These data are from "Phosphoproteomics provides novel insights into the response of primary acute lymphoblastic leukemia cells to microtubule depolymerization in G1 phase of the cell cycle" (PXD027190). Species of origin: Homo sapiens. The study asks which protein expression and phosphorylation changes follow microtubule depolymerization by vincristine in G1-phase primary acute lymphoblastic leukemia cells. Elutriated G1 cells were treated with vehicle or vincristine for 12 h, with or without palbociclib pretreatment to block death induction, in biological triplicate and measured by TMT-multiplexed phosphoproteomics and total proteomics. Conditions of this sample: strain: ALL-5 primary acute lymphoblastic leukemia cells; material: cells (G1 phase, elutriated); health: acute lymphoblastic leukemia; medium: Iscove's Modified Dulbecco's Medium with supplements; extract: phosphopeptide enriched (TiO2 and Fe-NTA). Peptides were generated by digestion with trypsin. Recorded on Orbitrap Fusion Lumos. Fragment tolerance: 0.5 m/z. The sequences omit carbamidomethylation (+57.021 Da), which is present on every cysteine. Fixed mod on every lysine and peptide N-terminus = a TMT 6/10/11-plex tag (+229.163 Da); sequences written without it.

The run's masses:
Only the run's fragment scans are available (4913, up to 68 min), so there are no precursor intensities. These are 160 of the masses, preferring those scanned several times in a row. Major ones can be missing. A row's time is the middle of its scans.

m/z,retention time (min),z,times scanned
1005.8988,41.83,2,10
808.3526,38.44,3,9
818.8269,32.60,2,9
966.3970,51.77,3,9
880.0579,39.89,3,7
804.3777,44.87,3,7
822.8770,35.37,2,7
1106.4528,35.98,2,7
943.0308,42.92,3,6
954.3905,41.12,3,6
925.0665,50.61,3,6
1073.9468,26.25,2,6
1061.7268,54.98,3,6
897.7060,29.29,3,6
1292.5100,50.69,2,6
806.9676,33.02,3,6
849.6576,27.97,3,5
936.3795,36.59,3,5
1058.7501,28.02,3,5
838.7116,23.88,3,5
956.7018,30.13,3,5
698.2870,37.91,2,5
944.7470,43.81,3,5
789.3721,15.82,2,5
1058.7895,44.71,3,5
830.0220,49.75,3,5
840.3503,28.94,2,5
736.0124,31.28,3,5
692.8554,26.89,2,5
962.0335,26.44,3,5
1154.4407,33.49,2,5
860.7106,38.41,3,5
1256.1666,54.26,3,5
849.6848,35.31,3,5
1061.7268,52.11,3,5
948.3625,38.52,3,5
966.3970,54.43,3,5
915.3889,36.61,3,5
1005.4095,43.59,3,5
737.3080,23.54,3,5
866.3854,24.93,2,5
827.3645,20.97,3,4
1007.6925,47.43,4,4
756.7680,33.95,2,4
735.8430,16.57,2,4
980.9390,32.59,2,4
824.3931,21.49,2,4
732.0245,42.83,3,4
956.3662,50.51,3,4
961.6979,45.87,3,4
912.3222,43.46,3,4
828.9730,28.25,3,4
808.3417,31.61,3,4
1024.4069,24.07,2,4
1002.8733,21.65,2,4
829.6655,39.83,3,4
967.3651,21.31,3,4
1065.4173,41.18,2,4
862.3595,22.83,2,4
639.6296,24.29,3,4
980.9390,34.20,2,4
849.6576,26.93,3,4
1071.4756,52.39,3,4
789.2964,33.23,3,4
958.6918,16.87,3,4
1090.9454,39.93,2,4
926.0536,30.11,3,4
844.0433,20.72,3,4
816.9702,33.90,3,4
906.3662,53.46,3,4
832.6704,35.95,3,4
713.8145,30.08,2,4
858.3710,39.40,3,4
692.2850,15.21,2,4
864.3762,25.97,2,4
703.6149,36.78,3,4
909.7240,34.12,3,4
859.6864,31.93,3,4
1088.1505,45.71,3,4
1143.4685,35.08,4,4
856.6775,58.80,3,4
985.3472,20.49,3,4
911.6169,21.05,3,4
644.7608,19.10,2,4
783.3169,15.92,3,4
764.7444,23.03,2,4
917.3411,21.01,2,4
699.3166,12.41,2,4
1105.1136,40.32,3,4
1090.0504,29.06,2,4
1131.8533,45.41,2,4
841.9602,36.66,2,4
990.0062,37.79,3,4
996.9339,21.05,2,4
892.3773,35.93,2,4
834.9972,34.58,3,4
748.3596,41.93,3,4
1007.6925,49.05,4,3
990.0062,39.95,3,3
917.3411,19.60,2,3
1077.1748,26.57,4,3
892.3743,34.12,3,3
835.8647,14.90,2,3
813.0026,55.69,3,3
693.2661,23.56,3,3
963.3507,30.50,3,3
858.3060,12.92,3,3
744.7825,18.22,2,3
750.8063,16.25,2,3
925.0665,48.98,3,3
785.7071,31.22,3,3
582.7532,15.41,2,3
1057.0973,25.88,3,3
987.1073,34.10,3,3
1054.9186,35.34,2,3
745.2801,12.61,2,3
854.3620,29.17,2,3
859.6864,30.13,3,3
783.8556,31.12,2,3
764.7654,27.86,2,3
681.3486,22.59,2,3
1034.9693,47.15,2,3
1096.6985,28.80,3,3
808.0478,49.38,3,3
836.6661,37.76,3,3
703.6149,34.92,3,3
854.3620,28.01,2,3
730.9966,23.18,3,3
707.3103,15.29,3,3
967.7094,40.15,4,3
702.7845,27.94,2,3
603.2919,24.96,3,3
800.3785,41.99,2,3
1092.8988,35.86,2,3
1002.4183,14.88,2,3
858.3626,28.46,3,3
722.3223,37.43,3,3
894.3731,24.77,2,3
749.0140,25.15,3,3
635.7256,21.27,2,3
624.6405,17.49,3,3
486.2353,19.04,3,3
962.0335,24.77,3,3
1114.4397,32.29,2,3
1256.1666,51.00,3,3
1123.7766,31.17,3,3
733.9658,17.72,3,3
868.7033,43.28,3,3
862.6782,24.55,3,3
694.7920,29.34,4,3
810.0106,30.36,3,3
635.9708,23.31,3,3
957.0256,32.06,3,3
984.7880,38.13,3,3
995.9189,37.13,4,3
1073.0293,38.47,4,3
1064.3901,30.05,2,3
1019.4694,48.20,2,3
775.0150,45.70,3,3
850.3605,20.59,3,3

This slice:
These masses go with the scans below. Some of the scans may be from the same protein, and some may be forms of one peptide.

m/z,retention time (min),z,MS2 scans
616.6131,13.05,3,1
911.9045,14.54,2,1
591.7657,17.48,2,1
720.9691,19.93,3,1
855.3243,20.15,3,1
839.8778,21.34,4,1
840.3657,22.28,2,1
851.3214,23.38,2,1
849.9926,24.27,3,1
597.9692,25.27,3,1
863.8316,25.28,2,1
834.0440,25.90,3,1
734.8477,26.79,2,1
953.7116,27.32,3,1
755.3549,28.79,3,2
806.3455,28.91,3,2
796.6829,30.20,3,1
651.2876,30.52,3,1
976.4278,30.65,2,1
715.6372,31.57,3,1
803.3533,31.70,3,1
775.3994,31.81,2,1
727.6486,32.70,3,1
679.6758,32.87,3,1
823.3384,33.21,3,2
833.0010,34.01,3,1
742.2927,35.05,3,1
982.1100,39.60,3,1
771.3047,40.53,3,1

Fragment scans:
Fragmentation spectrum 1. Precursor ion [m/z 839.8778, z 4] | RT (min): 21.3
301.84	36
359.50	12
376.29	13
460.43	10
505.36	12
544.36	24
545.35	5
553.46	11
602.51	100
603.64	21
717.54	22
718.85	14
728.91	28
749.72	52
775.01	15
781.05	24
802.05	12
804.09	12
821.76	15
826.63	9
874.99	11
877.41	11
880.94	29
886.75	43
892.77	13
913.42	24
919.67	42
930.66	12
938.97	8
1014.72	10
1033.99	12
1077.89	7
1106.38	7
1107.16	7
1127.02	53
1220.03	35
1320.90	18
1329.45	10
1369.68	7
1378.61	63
Shortlist:
1) EGQPS[Phospho]PADEKGNDSDGEGESDDPEK | 75%
2) EGQPSPADEKGNDS[Phospho]DGEGESDDPEK | 15%
3) another sequence or form | 10%
From: Vacuolar protein sorting-associated protein 4B (VPS4B, O75351)
Ion assignments under the best match: 376.29 (y1), 505.36 (y2), 602.51 (y3), 301.84 (y3^2), 717.54 (y4), 919.67 (y6), 460.43 (y6^2), 553.46 (y8^2), 544.36 (b3), 874.99 (b12^2), 1320.90 (b21^2), 1077.89 (b17-H3PO4^2), 1106.38 (b18-H3PO4^2), 1329.45 (b22-H3PO4^2), 877.41 (a6), 545.35 (b3 M+1), 603.64 (y3 M+1)

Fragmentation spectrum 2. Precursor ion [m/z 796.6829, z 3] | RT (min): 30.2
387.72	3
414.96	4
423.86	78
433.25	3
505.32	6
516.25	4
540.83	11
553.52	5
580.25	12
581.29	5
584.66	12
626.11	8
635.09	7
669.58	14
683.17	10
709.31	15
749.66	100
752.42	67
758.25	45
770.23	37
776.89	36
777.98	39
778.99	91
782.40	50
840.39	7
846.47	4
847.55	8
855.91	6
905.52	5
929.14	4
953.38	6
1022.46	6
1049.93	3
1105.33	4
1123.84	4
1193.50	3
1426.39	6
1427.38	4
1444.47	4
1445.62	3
Shortlist:
1) RFPTDYASTS[Phospho]EDEFGSNR | 75%
2) RFPTDYAS[Phospho]TSEDEFGSNR | 10%
3) RFPTDYAST[Phospho]SEDEFGSNR | 10%
From: Centrosomal protein of 170 kDa (CEP170, Q5SW79)
Ion assignments under the best match: 433.25 (y4), 580.25 (y5), 709.31 (y6), 953.38 (y8), 846.47 (b5), 423.86 (b5^2), 540.83 (b7^2), 584.66 (b8^2), 635.09 (b9^2), 840.39 (b12^2), 1022.46 (y9-H3PO4), 1444.47 (y13-H3PO4), 516.25 (b2-NH3), 626.11 (b9-H2O^2), 669.58 (b10-H3PO4^2), 855.91 (b13-H3PO4^2), 581.29 (y5 M+1), 1445.62 (y13-H3PO4 M+1)

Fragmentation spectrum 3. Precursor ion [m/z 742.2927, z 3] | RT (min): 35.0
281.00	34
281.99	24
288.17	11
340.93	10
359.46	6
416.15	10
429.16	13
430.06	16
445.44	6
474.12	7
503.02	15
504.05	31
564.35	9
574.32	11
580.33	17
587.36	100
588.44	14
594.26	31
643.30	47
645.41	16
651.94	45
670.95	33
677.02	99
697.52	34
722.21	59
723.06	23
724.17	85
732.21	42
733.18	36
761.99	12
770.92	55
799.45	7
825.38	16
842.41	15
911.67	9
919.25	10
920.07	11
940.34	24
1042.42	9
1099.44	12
Shortlist:
1) GESAADS[Phospho]DGWDS[Phospho]APSDLR | 95%
From: PHD finger protein 23 (PHF23, Q9BUL5)
Ion assignments: 288.17 (y2), 587.36 (y5), 825.38 (y7), 940.34 (y8), 416.15 (b2), 574.32 (b4), 645.41 (b5), 1042.42 (b8), 1099.44 (b9), 643.30 (b10^2), 911.67 (b15^2), 842.41 (y8-H3PO4), 594.26 (b10-H3PO4^2), 651.94 (b11-H3PO4^2), 770.92 (b13-H3PO4^2), 588.44 (y5 M+1)

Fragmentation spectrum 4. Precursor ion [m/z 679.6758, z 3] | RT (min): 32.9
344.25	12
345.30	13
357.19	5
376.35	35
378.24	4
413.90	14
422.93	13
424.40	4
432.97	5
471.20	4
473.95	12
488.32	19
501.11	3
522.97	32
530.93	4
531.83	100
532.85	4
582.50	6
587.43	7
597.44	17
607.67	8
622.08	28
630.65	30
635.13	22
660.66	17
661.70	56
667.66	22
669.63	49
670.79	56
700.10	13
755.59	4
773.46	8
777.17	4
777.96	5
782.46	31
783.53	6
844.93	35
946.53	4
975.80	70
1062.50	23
Shortlist:
1) LQSAGSAMPTSSS[Phospho]FK | 45%
2) LQSAGSAMPTSS[Phospho]SFK | 35%
3) LQSAGSAMPTS[Phospho]SSFK | 15%
From: Centrosomal protein of 170 kDa (CEP170, Q5SW79)
Ion assignments under the best match: 376.35 (y1), 432.97 (y5^2), 1062.50 (y7), 531.83 (y7^2), 597.44 (y8^2), 471.20 (b2), 773.46 (b6), 422.93 (b7^2), 975.80 (b8), 488.32 (b8^2), 587.43 (b10^2), 630.65 (b11^2), 755.59 (b6-H2O), 413.90 (b7-H2O^2), 622.08 (b11-H2O^2), 782.46 (b14-H3PO4^2), 667.66 (y10-H2O^2 or y10-NH3^2)

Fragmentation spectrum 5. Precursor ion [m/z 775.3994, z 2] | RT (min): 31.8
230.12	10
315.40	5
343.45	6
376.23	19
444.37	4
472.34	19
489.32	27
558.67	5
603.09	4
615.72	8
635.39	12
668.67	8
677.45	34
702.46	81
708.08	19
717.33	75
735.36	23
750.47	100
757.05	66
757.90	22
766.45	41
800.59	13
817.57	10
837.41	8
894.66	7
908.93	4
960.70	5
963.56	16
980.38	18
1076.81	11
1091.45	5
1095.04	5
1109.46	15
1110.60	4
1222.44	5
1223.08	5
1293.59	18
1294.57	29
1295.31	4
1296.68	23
Shortlist:
1) LEYDSGS[Phospho]LK | 99%
From: Neuron navigator 1 (NAV1, Q8NEY1)
Ion assignments: 376.23 (y1), 489.32 (y2), 800.59 (y5), 343.45 (b1), 472.34 (b2), 635.39 (b3), 750.47 (b4), 837.41 (b5), 894.66 (b6), 702.46 (y5-H3PO4), 817.57 (y6-H3PO4), 980.38 (y7-H3PO4), 1109.46 (y8-H3PO4), 963.56 (b7-H3PO4), 1076.81 (b8-H3PO4), 315.40 (a1), 444.37 (a2), 766.45 (precursor-H2O^2), 1110.60 (y8-H3PO4 M+1)

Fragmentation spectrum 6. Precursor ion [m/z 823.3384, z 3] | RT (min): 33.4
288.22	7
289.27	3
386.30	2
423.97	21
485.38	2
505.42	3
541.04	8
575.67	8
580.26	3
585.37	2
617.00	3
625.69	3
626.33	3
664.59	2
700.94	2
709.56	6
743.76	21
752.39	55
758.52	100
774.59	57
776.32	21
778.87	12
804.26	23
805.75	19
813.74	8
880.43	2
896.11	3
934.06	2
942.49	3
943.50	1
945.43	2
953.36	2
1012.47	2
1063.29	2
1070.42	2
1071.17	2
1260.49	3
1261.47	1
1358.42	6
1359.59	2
Shortlist:
1) RFPTDYAS[Phospho]TS[Phospho]EDEFGSNR | 85%
2) RFPTDYAST[Phospho]S[Phospho]EDEFGSNR | 10%
From: Centrosomal protein of 170 kDa (CEP170, Q5SW79)
Ion assignments under the best match: 580.26 (y5), 386.30 (b1), 423.97 (b5^2), 541.04 (b7^2), 758.52 (b10^2), 575.67 (b8-H3PO4^2), 896.11 (b13-H3PO4^2)

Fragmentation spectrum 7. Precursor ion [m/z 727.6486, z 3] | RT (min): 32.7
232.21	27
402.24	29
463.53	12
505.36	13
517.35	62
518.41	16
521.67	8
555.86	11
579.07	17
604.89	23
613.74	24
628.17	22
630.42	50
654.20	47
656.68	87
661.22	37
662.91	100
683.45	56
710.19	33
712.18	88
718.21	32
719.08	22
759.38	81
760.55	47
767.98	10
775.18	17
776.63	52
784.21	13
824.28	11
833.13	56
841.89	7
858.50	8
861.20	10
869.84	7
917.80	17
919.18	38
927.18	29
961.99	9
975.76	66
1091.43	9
Shortlist:
1) TSSSS[Phospho]PANS[Phospho]DVEIDGIGR | 45%
2) TSSS[Phospho]SPANS[Phospho]DVEIDGIGR | 15%
3) TSSS[Phospho]S[Phospho]PANSDVEIDGIGR | 10%
4) TS[Phospho]SSSPANS[Phospho]DVEIDGIGR | 10%
5) another sequence or form | 20%
From: Zinc finger C3H1 domain-containing protein (ZFC3H1, O60293), if the peptide is right
Ion assignments under the best match: 232.21 (y2), 402.24 (y4), 517.35 (y5), 630.42 (y6), 858.50 (y8), 628.17 (y11^2), 505.36 (b3), 604.89 (b9^2), 776.63 (b12^2), 833.13 (b13^2), 919.18 (b15^2), 975.76 (b16^2), 521.67 (y10-H3PO4^2), 579.07 (y11-H3PO4^2), 555.86 (b9-H3PO4^2), 784.21 (b13-H3PO4^2), 869.84 (b15-H3PO4^2), 712.18 (y13^2 or b11^2), 759.38 (b5 or y7), 518.41 (y5 M+1)

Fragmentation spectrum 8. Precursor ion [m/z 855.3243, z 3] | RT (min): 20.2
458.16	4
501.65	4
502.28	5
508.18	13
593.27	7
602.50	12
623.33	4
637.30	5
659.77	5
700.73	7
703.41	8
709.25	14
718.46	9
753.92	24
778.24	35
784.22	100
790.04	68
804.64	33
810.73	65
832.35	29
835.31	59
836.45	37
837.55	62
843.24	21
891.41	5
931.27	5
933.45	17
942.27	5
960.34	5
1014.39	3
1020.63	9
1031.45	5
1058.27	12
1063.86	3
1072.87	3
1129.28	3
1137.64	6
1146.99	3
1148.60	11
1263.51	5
Shortlist:
1) EVGSTETSQDGDAS[Phospho]SS[Phospho]EGEM[Oxidation]R | 45%
2) EVGSTETSQDGDAS[Phospho]S[Phospho]SEGEM[Oxidation]R | 25%
3) EVGSTETSQDGDASS[Phospho]S[Phospho]EGEM[Oxidation]R | 25%
From: PHD finger protein 23 (PHF23, Q9BUL5)
Ion assignments under the best match: 508.18 (y4), 637.30 (y5), 891.41 (y7), 1058.27 (y8), 1129.28 (y9), 931.27 (y16^2), 458.16 (b2), 703.41 (b5), 933.45 (b7), 1020.63 (b8), 1148.60 (b9), 1263.51 (b10), 718.46 (b12^2), 753.92 (b13^2), 837.55 (b14^2), 960.34 (y8-H3PO4), 1031.45 (y9-H3PO4), 659.77 (y12-H3PO4^2), 1072.87 (b19-H3PO4^2), 602.50 (b4 or y11-H3PO4^2), 832.35 (b6 or b15-H3PO4^2)

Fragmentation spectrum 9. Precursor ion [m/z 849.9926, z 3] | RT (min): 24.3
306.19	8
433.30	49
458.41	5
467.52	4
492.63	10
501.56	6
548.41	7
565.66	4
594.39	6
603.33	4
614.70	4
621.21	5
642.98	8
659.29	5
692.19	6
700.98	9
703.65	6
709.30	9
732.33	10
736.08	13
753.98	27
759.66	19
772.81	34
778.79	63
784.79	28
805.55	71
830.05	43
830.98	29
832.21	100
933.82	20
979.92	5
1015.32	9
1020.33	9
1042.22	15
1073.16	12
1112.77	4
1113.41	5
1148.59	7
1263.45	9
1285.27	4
Shortlist:
1) EVGSTETSQDGDASS[Phospho]S[Phospho]EGEMR | 40%
2) EVGSTETSQDGDAS[Phospho]SS[Phospho]EGEMR | 30%
3) EVGSTETSQDGDAS[Phospho]S[Phospho]SEGEMR | 25%
From: PHD finger protein 23 (PHF23, Q9BUL5)
Ion assignments under the best match: 306.19 (y2), 621.21 (y5), 1042.22 (y8), 1113.41 (y9), 614.70 (y10^2), 1285.27 (y11), 642.98 (y11^2), 700.98 (y12^2), 458.41 (b2), 1148.59 (b9), 1263.45 (b10), 753.98 (b13^2), 603.33 (y5-H2O), 1015.32 (y9-H3PO4), 565.66 (y10-H3PO4^2), 594.39 (y11-H3PO4^2), 709.30 (b12-H2O^2), 979.92 (b17-H3PO4^2), 1073.16 (b19-H3PO4^2), 832.21 (b6 or b15-H3PO4^2), 1020.33 (b8 or b17-H2O^2)

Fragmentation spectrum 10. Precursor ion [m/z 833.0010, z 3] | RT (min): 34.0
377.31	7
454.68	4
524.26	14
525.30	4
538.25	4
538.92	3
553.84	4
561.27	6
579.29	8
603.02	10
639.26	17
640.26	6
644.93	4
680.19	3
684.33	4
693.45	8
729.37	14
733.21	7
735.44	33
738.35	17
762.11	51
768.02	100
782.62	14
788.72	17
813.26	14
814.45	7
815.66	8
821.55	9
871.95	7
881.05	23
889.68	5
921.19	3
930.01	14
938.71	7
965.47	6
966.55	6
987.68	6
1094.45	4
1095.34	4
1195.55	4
Shortlist:
1) QTRS[Phospho]S[Phospho]GS[Phospho]ETEQVVDFSDR | 45%
2) QT[Phospho]RSS[Phospho]GS[Phospho]ETEQVVDFSDR | 25%
3) QT[Phospho]RS[Phospho]SGS[Phospho]ETEQVVDFSDR | 15%
From: Histone acetyltransferase KAT7 (KAT7, O95251)
Ion assignments under the best match: 377.31 (y3), 524.26 (y4), 639.26 (y5), 738.35 (y6), 965.47 (y8), 1094.45 (y9), 1195.55 (y10), 930.01 (b13^2), 987.68 (b14^2), 684.33 (b4-H3PO4), 454.68 (b6-H3PO4^2), 538.25 (b7-H3PO4^2), 603.02 (b8-H3PO4^2), 881.05 (b13-H3PO4^2), 938.71 (b14-H3PO4^2), 525.30 (y4 M+1), 640.26 (y5 M+1)

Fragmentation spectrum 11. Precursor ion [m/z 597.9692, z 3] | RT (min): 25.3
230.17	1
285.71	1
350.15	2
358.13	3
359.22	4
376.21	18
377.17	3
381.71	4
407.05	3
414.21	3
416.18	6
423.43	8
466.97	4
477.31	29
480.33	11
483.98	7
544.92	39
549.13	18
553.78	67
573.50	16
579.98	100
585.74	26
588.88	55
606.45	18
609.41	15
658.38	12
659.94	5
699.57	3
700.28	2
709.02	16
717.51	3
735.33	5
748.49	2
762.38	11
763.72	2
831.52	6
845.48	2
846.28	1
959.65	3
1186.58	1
Shortlist:
1) YQLQS[Phospho]QEETK | 99%
From: Neuron navigator 1 (NAV1, Q8NEY1)
Ion assignments: 376.21 (y1), 477.31 (y2), 606.45 (y3), 735.33 (y4), 579.98 (y7^2), 762.38 (b4), 381.71 (b4^2), 1186.58 (b7), 658.38 (b8^2), 709.02 (b9^2), 358.13 (y1-H2O), 359.22 (y1-NH3), 466.97 (y6-H3PO4^2), 831.52 (b5-H3PO4), 416.18 (b5-H3PO4^2), 480.33 (b6-H3PO4^2), 544.92 (b7-H3PO4^2), 609.41 (b8-H3PO4^2), 659.94 (b9-H3PO4^2), 377.17 (y1 M+1)

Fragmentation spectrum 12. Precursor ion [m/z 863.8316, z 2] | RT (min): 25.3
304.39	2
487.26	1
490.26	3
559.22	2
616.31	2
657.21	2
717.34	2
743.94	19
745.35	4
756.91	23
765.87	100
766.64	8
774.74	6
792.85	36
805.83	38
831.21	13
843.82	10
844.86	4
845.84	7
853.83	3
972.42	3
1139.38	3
Shortlist:
1) GAEETS[Phospho]WS[Phospho]GEER | 85%
2) another sequence or form | 15%
From: Splicing factor, arginine/serine-rich 19 (SCAF1, Q9H7N4)
Ion assignments: 490.26 (y4), 657.21 (y5), 487.26 (b3), 616.31 (b4), 717.34 (b5), 559.22 (y5-H3PO4), 745.35 (y6-H3PO4), 972.42 (b7-H3PO4), 1139.38 (b8-H3PO4)

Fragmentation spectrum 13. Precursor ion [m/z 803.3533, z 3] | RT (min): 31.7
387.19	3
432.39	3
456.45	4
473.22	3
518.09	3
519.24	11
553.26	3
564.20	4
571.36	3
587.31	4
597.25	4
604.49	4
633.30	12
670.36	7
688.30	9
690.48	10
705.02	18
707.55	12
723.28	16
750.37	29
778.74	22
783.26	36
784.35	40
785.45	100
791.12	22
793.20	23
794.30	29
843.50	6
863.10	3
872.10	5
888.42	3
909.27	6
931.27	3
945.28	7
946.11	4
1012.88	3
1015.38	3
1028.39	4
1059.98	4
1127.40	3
Shortlist:
1) SLS[Phospho]TGGSEVENEDAGFSAADR | 40%
2) S[Phospho]LSTGGSEVENEDAGFSAADR | 20%
3) SLSTGGS[Phospho]EVENEDAGFSAADR | 20%
4) SLST[Phospho]GGSEVENEDAGFSAADR | 5%
From: TBC1 domain family member 14 (TBC1D14, Q9P2M4)
Ion assignments under the best match: 519.24 (y5), 723.28 (y7), 909.27 (y9), 597.25 (b3), 1028.39 (b8), 1127.40 (b9), 750.37 (b12^2), 843.50 (b14^2), 945.28 (b16^2), 1059.98 (b19^2), 1015.38 (b18-H2O^2), 784.35 (a6)

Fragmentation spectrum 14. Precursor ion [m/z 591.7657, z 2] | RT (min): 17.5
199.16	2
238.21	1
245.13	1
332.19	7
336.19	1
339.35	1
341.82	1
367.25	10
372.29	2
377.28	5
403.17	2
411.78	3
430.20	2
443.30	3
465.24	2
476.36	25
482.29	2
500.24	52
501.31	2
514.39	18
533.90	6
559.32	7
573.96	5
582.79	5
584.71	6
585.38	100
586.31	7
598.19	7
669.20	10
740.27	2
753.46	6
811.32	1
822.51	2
Shortlist: none found

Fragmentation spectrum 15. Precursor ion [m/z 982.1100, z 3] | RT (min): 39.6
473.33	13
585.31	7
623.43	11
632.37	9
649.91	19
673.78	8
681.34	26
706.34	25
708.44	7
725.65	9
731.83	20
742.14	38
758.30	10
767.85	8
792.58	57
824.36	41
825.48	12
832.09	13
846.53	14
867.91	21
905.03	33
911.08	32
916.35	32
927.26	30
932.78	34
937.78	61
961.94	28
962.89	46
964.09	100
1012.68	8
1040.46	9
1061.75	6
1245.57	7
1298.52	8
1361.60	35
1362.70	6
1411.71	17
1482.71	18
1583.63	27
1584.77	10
Shortlist:
1) SASSYSDIEEIATPDS[Phospho]SAPSS[Phospho]PK | 50%
2) SASSYSDIEEIATPDSS[Phospho]APSS[Phospho]PK | 25%
3) SASSYSDIEEIATPDS[Phospho]SAPS[Phospho]SPK | 5%
4) SASSYSDIEEIATPDSS[Phospho]APS[Phospho]SPK | 5%
From: Neuron navigator 1 (NAV1, Q8NEY1)
Ion assignments under the best match: 473.33 (y2), 824.36 (y5), 1361.60 (y10), 681.34 (y10^2), 731.83 (y11^2), 1040.46 (b8), 585.31 (b9^2), 1298.52 (b10), 649.91 (b10^2), 1411.71 (b11), 706.34 (b11^2), 1482.71 (b12), 742.14 (b12^2), 1583.63 (b13), 792.58 (b13^2), 632.37 (y10-H3PO4^2), 758.30 (y12-H2O^2), 1061.75 (y18-H3PO4^2), 832.09 (b14-H2O^2), 932.78 (b16-H3PO4^2), 825.48 (y5 M+1), 1362.70 (y10 M+1), 1584.77 (b13 M+1)

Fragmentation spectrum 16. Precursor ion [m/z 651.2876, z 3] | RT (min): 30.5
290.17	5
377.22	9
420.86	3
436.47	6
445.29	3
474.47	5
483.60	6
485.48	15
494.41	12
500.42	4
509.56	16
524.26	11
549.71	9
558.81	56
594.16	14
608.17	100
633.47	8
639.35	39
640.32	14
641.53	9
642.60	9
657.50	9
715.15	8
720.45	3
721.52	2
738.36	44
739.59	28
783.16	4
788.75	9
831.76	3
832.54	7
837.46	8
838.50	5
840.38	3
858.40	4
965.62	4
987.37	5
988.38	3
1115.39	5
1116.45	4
Shortlist:
1) SSGS[Phospho]ETEQVVDFSDR | 40%
2) S[Phospho]SGSETEQVVDFSDR | 25%
3) SS[Phospho]GSETEQVVDFSDR | 25%
4) SSGSET[Phospho]EQVVDFSDR | 5%
From: Histone acetyltransferase KAT7 (KAT7, O95251)
Ion assignments under the best match: 290.17 (y2), 377.22 (y3), 524.26 (y4), 639.35 (y5), 738.36 (y6), 837.46 (y7), 965.62 (y8), 858.40 (b6), 987.37 (b7), 494.41 (b7^2), 1115.39 (b8), 657.50 (b10^2), 715.15 (b11^2), 788.75 (b12^2), 720.45 (y6-H2O), 445.29 (b7-H3PO4^2), 485.48 (b7-H2O^2), 509.56 (b8-H3PO4^2), 783.16 (b13-H3PO4^2), 549.71 (b8-H2O^2 or b8-NH3^2), 608.17 (b9^2 or b10-H3PO4^2), 640.32 (y5 M+1), 838.50 (y7 M+1), 988.38 (b7 M+1), 1116.45 (b8 M+1)

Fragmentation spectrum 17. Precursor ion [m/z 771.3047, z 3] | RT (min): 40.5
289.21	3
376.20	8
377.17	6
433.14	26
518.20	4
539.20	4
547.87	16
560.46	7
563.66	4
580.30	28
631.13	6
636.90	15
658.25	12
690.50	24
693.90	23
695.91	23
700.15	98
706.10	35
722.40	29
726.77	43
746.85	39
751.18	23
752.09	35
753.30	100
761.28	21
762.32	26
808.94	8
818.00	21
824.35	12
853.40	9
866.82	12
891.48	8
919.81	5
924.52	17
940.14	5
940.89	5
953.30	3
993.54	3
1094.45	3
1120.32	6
Shortlist:
1) FPTDYAS[Phospho]TS[Phospho]EDEFGSNR | 75%
2) FPTDYAST[Phospho]S[Phospho]EDEFGSNR | 15%
3) FPTDYAS[Phospho]T[Phospho]SEDEFGSNR | 5%
From: Centrosomal protein of 170 kDa (CEP170, Q5SW79)
Ion assignments under the best match: 289.21 (y2), 376.20 (y3), 433.14 (y4), 580.30 (y5), 824.35 (y7), 953.30 (y8), 1120.32 (y9), 690.50 (b4), 853.40 (b5), 924.52 (b6), 866.82 (b12^2), 993.54 (b7-H3PO4), 1094.45 (b8-H3PO4), 547.87 (b8-H3PO4^2), 631.13 (b9-H3PO4^2), 695.91 (b10-H3PO4^2), 753.30 (b11-H3PO4^2), 818.00 (b12-H3PO4^2), 891.48 (b13-H3PO4^2)

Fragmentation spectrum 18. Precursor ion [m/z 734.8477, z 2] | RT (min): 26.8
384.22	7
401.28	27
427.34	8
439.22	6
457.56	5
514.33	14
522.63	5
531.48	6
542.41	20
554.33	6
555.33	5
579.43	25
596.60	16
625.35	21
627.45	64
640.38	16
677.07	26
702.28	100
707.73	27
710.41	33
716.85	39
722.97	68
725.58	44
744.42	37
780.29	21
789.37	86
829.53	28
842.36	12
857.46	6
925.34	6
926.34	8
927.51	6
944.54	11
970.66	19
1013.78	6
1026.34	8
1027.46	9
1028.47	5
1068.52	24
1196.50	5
Shortlist:
1) QS[Phospho]DSDLIPER | 99%
From: TBC1 domain family member 14 (TBC1D14, Q9P2M4)
Ion assignments: 401.28 (y3), 514.33 (y4), 627.45 (y5), 829.53 (y7), 944.54 (y8), 640.38 (b3), 842.36 (b5), 1068.52 (b7), 384.22 (y3-NH3), 427.34 (b2-H3PO4), 542.41 (b3-H3PO4), 710.41 (b4-NH3), 744.42 (b5-H3PO4), 857.46 (b6-H3PO4), 970.66 (b7-H3PO4), 725.58 (precursor-H2O^2)

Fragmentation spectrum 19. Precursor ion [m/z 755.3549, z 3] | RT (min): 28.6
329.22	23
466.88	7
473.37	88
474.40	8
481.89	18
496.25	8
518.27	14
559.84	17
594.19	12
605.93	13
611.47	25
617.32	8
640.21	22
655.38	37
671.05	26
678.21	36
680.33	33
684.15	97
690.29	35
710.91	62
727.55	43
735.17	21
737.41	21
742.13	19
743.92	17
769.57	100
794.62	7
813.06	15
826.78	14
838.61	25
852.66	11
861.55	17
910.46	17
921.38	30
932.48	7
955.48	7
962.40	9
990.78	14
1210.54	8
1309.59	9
Shortlist:
1) AEQS[Phospho]PVSSDVEVSS[Phospho]PK | 90%
From: Zinc finger protein 423 (ZNF423, Q2M1K9)
Ion assignments: 473.37 (y2), 640.21 (y3), 727.55 (y4), 955.48 (y6), 921.38 (b6), 1210.54 (b9), 605.93 (b9^2), 1309.59 (b10), 655.38 (b10^2), 769.57 (b12^2), 813.06 (b13^2), 910.46 (b7-H3PO4), 671.05 (b11-H3PO4^2), 710.91 (b11-H2O^2), 474.40 (y2 M+1)

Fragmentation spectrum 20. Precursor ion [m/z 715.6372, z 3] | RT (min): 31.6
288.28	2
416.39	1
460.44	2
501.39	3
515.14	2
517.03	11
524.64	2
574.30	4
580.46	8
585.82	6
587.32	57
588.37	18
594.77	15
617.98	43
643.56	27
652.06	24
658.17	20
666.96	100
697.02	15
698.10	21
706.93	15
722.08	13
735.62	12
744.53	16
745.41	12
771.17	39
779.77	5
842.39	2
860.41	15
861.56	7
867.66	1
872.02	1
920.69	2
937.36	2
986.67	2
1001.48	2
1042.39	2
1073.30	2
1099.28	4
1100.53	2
Compared with scan 3, the neutral mass is about 79.97 Da lighter. Recurring here: that scan's b4, b8, b9, b10^2, y2 and y5. Shifted by that mass: that scan's y7 to 745.41, y8 to 860.41.
Shortlist:
1) GESAADS[Phospho]DGWDSAPSDLR | 90%
2) GES[Phospho]AADSDGWDSAPSDLR | 10%
From: PHD finger protein 23 (PHF23, Q9BUL5)
Ion assignments under the best match: 288.28 (y2), 587.32 (y5), 745.41 (y7), 860.41 (y8), 574.30 (b4), 1042.39 (b8), 1099.28 (b9), 643.56 (b10^2), 744.53 (b12^2), 842.39 (y8-H2O), 1001.48 (b9-H3PO4), 501.39 (b9-H3PO4^2), 652.06 (b11-H3PO4^2), 771.17 (b13-H2O^2), 588.37 (y5 M+1), 861.56 (y8 M+1)

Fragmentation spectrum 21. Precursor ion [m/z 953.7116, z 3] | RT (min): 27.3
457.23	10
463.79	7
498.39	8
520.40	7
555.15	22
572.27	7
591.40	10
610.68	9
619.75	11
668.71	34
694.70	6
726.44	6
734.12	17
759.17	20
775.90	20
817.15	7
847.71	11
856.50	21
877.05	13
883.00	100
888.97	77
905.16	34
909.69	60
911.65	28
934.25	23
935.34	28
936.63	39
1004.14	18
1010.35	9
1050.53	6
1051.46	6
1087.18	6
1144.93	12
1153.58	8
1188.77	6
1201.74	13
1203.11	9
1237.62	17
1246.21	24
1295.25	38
Shortlist:
1) GSQVTHSS[Phospho]LEMTCYDS[Phospho]DDANPR | 30%
2) GS[Phospho]QVTHSSLEMTCYDS[Phospho]DDANPR | 15%
3) GSQVTHS[Phospho]SLEMTCYDS[Phospho]DDANPR | 10%
4) GSQVTHSS[Phospho]LEMTCY[Phospho]DSDDANPR | 10%
5) another sequence or form | 35%
From: Neuron navigator 1 (NAV1, Q8NEY1), if the peptide is right
Ion assignments under the best match: 457.23 (y4), 572.27 (y5), 463.79 (b7^2), 668.71 (b10^2), 734.12 (b11^2), 1087.18 (b16^2), 1201.74 (b18^2), 498.39 (b8-H3PO4^2), 619.75 (b10-H3PO4^2), 1188.77 (b19-H3PO4^2), 555.15 (y5-NH3 or b9-H3PO4^2), 1237.62 (b19^2 or b10-H3PO4)

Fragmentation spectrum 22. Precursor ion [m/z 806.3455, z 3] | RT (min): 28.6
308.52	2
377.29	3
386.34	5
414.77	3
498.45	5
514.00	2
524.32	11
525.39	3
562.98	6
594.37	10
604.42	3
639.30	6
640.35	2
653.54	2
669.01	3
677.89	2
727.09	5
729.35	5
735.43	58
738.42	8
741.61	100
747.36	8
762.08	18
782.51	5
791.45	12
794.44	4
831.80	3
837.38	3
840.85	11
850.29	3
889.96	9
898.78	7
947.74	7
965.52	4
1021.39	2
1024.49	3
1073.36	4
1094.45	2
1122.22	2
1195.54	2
Shortlist:
1) QTRS[Phospho]SGS[Phospho]ETEQVVDFSDR | 45%
2) QTRSS[Phospho]GS[Phospho]ETEQVVDFSDR | 40%
3) QT[Phospho]RSSGS[Phospho]ETEQVVDFSDR | 10%
From: Histone acetyltransferase KAT7 (KAT7, O95251)
Ion assignments under the best match: 377.29 (y3), 524.32 (y4), 639.30 (y5), 738.42 (y6), 837.38 (y7), 965.52 (y8), 1094.45 (y9), 1195.54 (y10), 782.51 (b4), 727.09 (b10^2), 889.96 (b13^2), 386.34 (b5-H3PO4^2), 414.77 (b6-H3PO4^2), 498.45 (b7-H3PO4^2), 562.98 (b8-H3PO4^2), 677.89 (b10-H3PO4^2), 741.61 (b11-H3PO4^2), 898.78 (b14-H3PO4^2), 1073.36 (b17-H3PO4^2), 525.39 (y4 M+1), 640.35 (y5 M+1)

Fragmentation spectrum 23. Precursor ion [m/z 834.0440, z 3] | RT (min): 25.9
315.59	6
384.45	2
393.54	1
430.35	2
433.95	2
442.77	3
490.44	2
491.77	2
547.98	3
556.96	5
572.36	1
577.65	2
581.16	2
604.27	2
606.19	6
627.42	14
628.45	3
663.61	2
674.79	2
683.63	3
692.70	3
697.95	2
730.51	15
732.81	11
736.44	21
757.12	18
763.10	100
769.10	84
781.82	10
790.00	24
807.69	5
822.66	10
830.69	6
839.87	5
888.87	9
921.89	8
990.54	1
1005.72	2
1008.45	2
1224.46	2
Shortlist:
1) AEQS[Phospho]PVSS[Phospho]DVEVSS[Phospho]PKR | 50%
2) AEQS[Phospho]PVSS[Phospho]DVEVS[Phospho]SPKR | 25%
3) AEQS[Phospho]PVS[Phospho]SDVEVSS[Phospho]PKR | 15%
From: Zinc finger protein 423 (ZNF423, Q2M1K9)
Ion assignments under the best match: 491.77 (y6^2), 606.19 (y8^2), 888.87 (y13^2), 1008.45 (b7), 556.96 (y8-H3PO4^2), 697.95 (y10-H3PO4^2), 627.42 (b4-H3PO4), 781.82 (y11-NH3^2 or y11-H2O^2), 628.45 (b4-H3PO4 M+1)

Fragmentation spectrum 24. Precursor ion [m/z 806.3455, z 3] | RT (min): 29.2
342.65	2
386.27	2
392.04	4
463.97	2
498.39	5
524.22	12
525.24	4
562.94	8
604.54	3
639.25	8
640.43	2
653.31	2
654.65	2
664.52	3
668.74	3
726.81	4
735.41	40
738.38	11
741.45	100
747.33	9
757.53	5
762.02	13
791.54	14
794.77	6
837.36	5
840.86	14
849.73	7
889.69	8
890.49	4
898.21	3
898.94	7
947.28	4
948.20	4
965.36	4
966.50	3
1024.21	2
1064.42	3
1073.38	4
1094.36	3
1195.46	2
Shortlist:
1) QTRS[Phospho]SGS[Phospho]ETEQVVDFSDR | 60%
2) QTRSS[Phospho]GS[Phospho]ETEQVVDFSDR | 15%
3) QT[Phospho]RSSGS[Phospho]ETEQVVDFSDR | 15%
4) QTRS[Phospho]S[Phospho]GSETEQVVDFSDR | 5%
From: Histone acetyltransferase KAT7 (KAT7, O95251)
Ion assignments under the best match: 524.22 (y4), 639.25 (y5), 738.38 (y6), 837.36 (y7), 965.36 (y8), 1094.36 (y9), 1195.46 (y10), 726.81 (b10^2), 1064.42 (b16^2), 342.65 (b4-H3PO4^2), 386.27 (b5-H3PO4^2), 498.39 (b7-H3PO4^2), 562.94 (b8-H3PO4^2), 741.45 (b11-H3PO4^2), 791.54 (b12-H3PO4^2), 525.24 (y4 M+1), 640.43 (y5 M+1), 966.50 (y8 M+1)

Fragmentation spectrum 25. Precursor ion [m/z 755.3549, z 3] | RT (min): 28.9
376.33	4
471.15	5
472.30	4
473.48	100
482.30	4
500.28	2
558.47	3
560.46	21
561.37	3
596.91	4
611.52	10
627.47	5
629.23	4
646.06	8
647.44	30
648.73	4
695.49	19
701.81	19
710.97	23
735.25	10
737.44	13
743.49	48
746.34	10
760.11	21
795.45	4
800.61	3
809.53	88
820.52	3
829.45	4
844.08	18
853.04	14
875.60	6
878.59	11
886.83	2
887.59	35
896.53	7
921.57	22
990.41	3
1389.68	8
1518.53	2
Shortlist:
1) AEQS[Phospho]PVS[Phospho]SDVEVSSPK | 75%
2) AEQS[Phospho]PVSS[Phospho]DVEVSSPK | 20%
From: Zinc finger protein 423 (ZNF423, Q2M1K9)
Ion assignments under the best match: 376.33 (y1), 473.48 (y2), 560.46 (y3), 647.44 (y4), 875.60 (y6), 558.47 (b3), 921.57 (b6), 646.06 (b9^2), 1389.68 (b10), 695.49 (b10^2), 760.11 (b11^2), 809.53 (b12^2), 853.04 (b13^2), 627.47 (b4-H3PO4), 990.41 (b7-H3PO4), 596.91 (b9-H3PO4^2), 710.97 (b11-H3PO4^2), 800.61 (b12-H2O^2), 844.08 (b13-H2O^2), 887.59 (b14-H2O^2), 561.37 (y3 M+1)

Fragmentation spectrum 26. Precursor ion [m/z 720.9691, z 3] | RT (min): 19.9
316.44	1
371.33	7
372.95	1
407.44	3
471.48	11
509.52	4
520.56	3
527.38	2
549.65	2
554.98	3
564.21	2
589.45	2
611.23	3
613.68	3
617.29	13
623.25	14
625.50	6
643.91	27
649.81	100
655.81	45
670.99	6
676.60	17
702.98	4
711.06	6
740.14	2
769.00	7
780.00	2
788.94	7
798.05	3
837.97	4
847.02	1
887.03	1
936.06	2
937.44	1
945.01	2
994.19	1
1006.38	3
Shortlist:
1) SSARLS[Phospho]QSS[Phospho]QDSS[Phospho]PVR | 30%
2) SSARLS[Phospho]QS[Phospho]SQDSS[Phospho]PVR | 25%
3) S[Phospho]SARLSQSS[Phospho]QDSS[Phospho]PVR | 10%
4) SS[Phospho]ARLSQSS[Phospho]QDSS[Phospho]PVR | 10%
5) another sequence or form | 25%
From: Histone acetyltransferase KAT7 (KAT7, O95251), if the peptide is right
Ion assignments under the best match: 371.33 (y3), 740.14 (y6), 769.00 (b11^2), 527.38 (y5-H3PO4), 937.44 (y8-H3PO4), 407.44 (b6-H3PO4^2), 471.48 (b7-H3PO4^2)

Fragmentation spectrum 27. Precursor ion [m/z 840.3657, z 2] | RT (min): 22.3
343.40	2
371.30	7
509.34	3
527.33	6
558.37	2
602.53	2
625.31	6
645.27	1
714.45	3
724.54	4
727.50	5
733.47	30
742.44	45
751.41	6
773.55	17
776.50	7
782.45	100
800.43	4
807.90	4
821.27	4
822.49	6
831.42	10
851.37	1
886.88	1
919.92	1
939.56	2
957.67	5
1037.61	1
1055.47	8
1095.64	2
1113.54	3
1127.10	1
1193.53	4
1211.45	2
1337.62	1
Shortlist:
1) LSQSS[Phospho]QDSS[Phospho]PVR | 70%
2) LSQS[Phospho]SQDSS[Phospho]PVR | 10%
3) LSQSS[Phospho]QDS[Phospho]SPVR | 10%
4) another sequence or form | 10%
From: Histone acetyltransferase KAT7 (KAT7, O95251)
Ion assignments under the best match: 371.30 (y3), 625.31 (y5), 558.37 (b3), 1055.47 (b7), 527.33 (y5-H3PO4), 509.34 (y8-H2O^2), 714.45 (b5-H3PO4), 957.67 (b7-H3PO4), 1211.45 (b9-H3PO4), 831.42 (precursor-H2O^2)

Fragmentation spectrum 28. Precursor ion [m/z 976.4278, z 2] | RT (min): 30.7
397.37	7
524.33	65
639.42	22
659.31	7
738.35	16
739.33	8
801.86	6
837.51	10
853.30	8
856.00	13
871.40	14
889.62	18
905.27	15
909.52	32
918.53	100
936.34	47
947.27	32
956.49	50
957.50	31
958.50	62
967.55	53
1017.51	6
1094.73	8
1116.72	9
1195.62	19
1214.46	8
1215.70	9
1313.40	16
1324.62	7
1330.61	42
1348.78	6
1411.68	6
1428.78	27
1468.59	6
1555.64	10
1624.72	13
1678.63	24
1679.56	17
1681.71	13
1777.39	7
Shortlist:
1) S[Phospho]SGSETEQVVDFSDR | 90%
2) SS[Phospho]GSETEQVVDFSDR | 10%
From: Histone acetyltransferase KAT7 (KAT7, O95251)
Ion assignments under the best match: 524.33 (y4), 639.42 (y5), 738.35 (y6), 837.51 (y7), 1094.73 (y9), 1195.62 (y10), 1324.62 (y11), 1468.59 (y13), 1555.64 (y14), 397.37 (b1), 1214.46 (b9), 1313.40 (b10), 1428.78 (b11), 659.31 (b5-H3PO4), 889.62 (b7-H3PO4), 1017.51 (b8-H3PO4), 1116.72 (b9-H3PO4), 1215.70 (b10-H3PO4), 1330.61 (b11-H3PO4), 967.55 (precursor-H2O^2)

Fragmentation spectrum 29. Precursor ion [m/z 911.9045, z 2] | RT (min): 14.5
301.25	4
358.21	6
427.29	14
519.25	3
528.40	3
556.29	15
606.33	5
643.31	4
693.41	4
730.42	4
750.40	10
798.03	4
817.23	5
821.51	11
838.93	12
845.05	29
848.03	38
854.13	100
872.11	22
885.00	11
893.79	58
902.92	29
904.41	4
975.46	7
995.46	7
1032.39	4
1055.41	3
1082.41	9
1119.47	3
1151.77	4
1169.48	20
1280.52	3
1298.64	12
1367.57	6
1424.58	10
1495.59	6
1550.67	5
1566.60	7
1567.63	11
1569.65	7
Shortlist:
1) AGS[Phospho]ESSSSAGSSGSLSR | 98%
From: cAMP-regulated phosphoprotein 21 (ARPP21, Q9UBL0)
Ion assignments: 519.25 (y5), 606.33 (y6), 693.41 (y7), 750.40 (y8), 821.51 (y9), 995.46 (y11), 1082.41 (y12), 1169.48 (y13), 1298.64 (y14), 301.25 (b1), 1280.52 (y14-H2O), 1367.57 (y15-H3PO4), 1424.58 (y16-H3PO4), 427.29 (b3-H3PO4), 556.29 (b4-H3PO4), 643.31 (b5-H3PO4), 730.42 (b6-H3PO4), 904.41 (b8-H3PO4), 975.46 (b9-H3PO4), 1055.41 (b9-H2O), 1032.39 (b10-H3PO4), 1119.47 (b11-H3PO4), 1550.67 (b16-H3PO4), 902.92 (precursor-H2O^2)

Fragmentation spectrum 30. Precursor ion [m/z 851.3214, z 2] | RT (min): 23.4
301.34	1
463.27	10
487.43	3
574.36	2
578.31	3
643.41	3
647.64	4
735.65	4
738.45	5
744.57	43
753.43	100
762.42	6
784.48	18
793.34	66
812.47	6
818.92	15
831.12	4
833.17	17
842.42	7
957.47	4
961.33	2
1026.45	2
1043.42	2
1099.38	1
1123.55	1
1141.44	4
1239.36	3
Shortlist:
1) AWSS[Phospho]TDS[Phospho]DSSNR | 85%
2) AWS[Phospho]STDS[Phospho]DSSNR | 10%
From: cAMP-regulated phosphoprotein 21 (ARPP21, Q9UBL0)
Ion assignments under the best match: 463.27 (y4), 578.31 (y5), 961.33 (y8), 301.34 (b1), 487.43 (b2), 574.36 (b3), 842.42 (b5), 957.47 (b6), 1239.36 (b8), 762.42 (y7-H3PO4), 643.41 (b4-H3PO4), 744.57 (b5-H3PO4), 1026.45 (b7-H3PO4), 1141.44 (b8-H3PO4)

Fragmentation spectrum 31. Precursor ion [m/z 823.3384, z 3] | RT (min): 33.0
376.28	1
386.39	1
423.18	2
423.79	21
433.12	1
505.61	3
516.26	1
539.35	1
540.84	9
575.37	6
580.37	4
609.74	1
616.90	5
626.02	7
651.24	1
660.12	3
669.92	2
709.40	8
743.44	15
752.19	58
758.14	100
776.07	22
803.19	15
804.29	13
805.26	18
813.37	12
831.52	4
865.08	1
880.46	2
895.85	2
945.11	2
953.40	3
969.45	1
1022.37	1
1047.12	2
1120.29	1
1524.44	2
The same precursor as scan 6 and at about the same time. The peaks in common include scan 6's b5^2, b7^2, b10^2 and y5.
Shortlist:
1) RFPTDYAS[Phospho]TS[Phospho]EDEFGSNR | 80%
2) RFPTDYAST[Phospho]S[Phospho]EDEFGSNR | 15%
From: Centrosomal protein of 170 kDa (CEP170, Q5SW79)
Ion assignments under the best match: 376.28 (y3), 580.37 (y5), 709.40 (y6), 953.40 (y8), 423.79 (b5^2), 540.84 (b7^2), 758.14 (b10^2), 880.46 (b12^2), 1524.44 (y13-H3PO4), 575.37 (b8-H3PO4^2), 626.02 (b9-H3PO4^2), 831.52 (b12-H3PO4^2), 895.85 (b13-H3PO4^2), 803.19 (y13-H2O^2 or y13-NH3^2)

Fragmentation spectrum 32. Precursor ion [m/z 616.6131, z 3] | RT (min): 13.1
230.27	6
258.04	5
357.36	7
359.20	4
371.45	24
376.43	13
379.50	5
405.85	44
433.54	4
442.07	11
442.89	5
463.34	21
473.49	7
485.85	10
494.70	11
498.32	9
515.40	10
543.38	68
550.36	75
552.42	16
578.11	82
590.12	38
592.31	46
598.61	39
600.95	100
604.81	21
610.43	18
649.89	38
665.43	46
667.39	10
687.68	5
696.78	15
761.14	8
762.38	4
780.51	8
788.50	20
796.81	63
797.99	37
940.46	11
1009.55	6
Shortlist:
1) ERPES[Phospho]CDDSSK | 99%
From: Neuron navigator 1 (NAV1, Q8NEY1)
Ion assignments: 376.43 (y1), 463.34 (y2), 550.36 (y3), 665.43 (y4), 780.51 (y5), 940.46 (y6), 667.39 (y9^2), 515.40 (b2), 371.45 (b4^2), 592.31 (b7^2), 649.89 (b8^2), 1009.55 (y7-H3PO4), 498.32 (b2-NH3), 405.85 (b5-H3PO4^2), 485.85 (b6-H3PO4^2), 543.38 (b7-H3PO4^2), 600.95 (b8-H3PO4^2), 687.68 (b10-H3PO4^2)

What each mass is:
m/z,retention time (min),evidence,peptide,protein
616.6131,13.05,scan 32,ERPES[Phospho]CDDSSK,NAV1
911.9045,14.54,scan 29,AGS[Phospho]ESSSSAGSSGSLSR,ARPP21
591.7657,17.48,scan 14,unknown,-
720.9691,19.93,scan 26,SSARLS[Phospho]QSS[Phospho]QDSS[Phospho]PVR (only a guess),"KAT7, if the peptide is right"
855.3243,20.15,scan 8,EVGSTETSQDGDAS[Phospho]SS[Phospho]EGEM[Oxidation]R (site uncertain),PHF23
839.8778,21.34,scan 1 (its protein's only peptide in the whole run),EGQPS[Phospho]PADEKGNDSDGEGESDDPEK (site uncertain),VPS4B (rests on one peptide)
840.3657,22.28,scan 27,LSQSS[Phospho]QDSS[Phospho]PVR (site uncertain),KAT7
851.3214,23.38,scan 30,AWSS[Phospho]TDS[Phospho]DSSNR (site uncertain),ARPP21
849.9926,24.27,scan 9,EVGSTETSQDGDASS[Phospho]S[Phospho]EGEMR (site uncertain),PHF23
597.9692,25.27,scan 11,YQLQS[Phospho]QEETK,NAV1
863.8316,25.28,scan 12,GAEETS[Phospho]WS[Phospho]GEER,SCAF1
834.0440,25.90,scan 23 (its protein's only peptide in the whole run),AEQS[Phospho]PVSS[Phospho]DVEVSS[Phospho]PKR (site uncertain),ZNF423 (rests on one peptide)
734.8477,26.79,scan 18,QS[Phospho]DSDLIPER,TBC1D14
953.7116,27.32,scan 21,GSQVTHSS[Phospho]LEMTCYDS[Phospho]DDANPR (only a guess),"NAV1, if the peptide is right"
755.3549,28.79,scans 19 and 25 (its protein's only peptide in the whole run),AEQS[Phospho]PVSSDVEVSS[Phospho]PK,ZNF423 (rests on one peptide)
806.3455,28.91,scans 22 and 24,QTRS[Phospho]SGS[Phospho]ETEQVVDFSDR (site uncertain),KAT7
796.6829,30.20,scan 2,RFPTDYASTS[Phospho]EDEFGSNR (site uncertain),CEP170
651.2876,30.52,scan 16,SSGS[Phospho]ETEQVVDFSDR (site uncertain),KAT7
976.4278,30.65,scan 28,S[Phospho]SGSETEQVVDFSDR (site uncertain),KAT7
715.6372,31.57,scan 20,GESAADS[Phospho]DGWDSAPSDLR (site uncertain),PHF23
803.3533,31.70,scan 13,SLS[Phospho]TGGSEVENEDAGFSAADR (site uncertain),TBC1D14
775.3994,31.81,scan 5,LEYDSGS[Phospho]LK,NAV1
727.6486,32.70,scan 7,TSSSS[Phospho]PANS[Phospho]DVEIDGIGR (only a guess),"ZFC3H1, if the peptide is right"
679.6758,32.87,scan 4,LQSAGSAMPTSSS[Phospho]FK (site uncertain),CEP170
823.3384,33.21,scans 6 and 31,RFPTDYAS[Phospho]TS[Phospho]EDEFGSNR (site uncertain),CEP170
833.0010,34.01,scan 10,QTRS[Phospho]S[Phospho]GS[Phospho]ETEQVVDFSDR (site uncertain),KAT7
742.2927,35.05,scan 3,GESAADS[Phospho]DGWDS[Phospho]APSDLR,PHF23
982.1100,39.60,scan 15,SASSYSDIEEIATPDS[Phospho]SAPSS[Phospho]PK (site uncertain),NAV1
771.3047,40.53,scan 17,FPTDYAS[Phospho]TS[Phospho]EDEFGSNR (site uncertain),CEP170

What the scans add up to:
- Scans 2, 4, 6, 17 and 31: 3 peptides of Centrosomal protein of 170 kDa (CEP170, Q5SW79). These scans cover residues 1232-1249 and 1268-1282 of its 1584 residues.
- Scans 3, 8, 9 and 20: 2 peptides of PHD finger protein 23 (PHF23, Q9BUL5). These scans cover residues 68-85 and 302-322 of its 403 residues.
- Scans 5, 11, 15 and 32: 4 peptides of Neuron navigator 1 (NAV1, Q8NEY1). These scans cover residues 484-492, 503-513, 950-959 and 1233-1255 of its 1877 residues. Scan 21 may belong here too.
- Scans 10, 16, 22, 24, 27 and 28: 3 peptides of Histone acetyltransferase KAT7 (KAT7, O95251). These scans cover residues 49-60 and 96-113 of its 611 residues. Scan 26 may belong here too.
- Scans 13 and 18: 2 peptides of TBC1 domain family member 14 (TBC1D14, Q9P2M4). These scans cover residues 90-99 and 439-459 of its 693 residues.
- Scans 19, 23 and 25: 2 peptides of Zinc finger protein 423 (ZNF423, Q2M1K9). These scans cover residues 601-617 of its 1284 residues.
- Scans 29 and 30: 2 peptides of cAMP-regulated phosphoprotein 21 (ARPP21, Q9UBL0). These scans cover residues 361-372 and 408-424 of its 812 residues.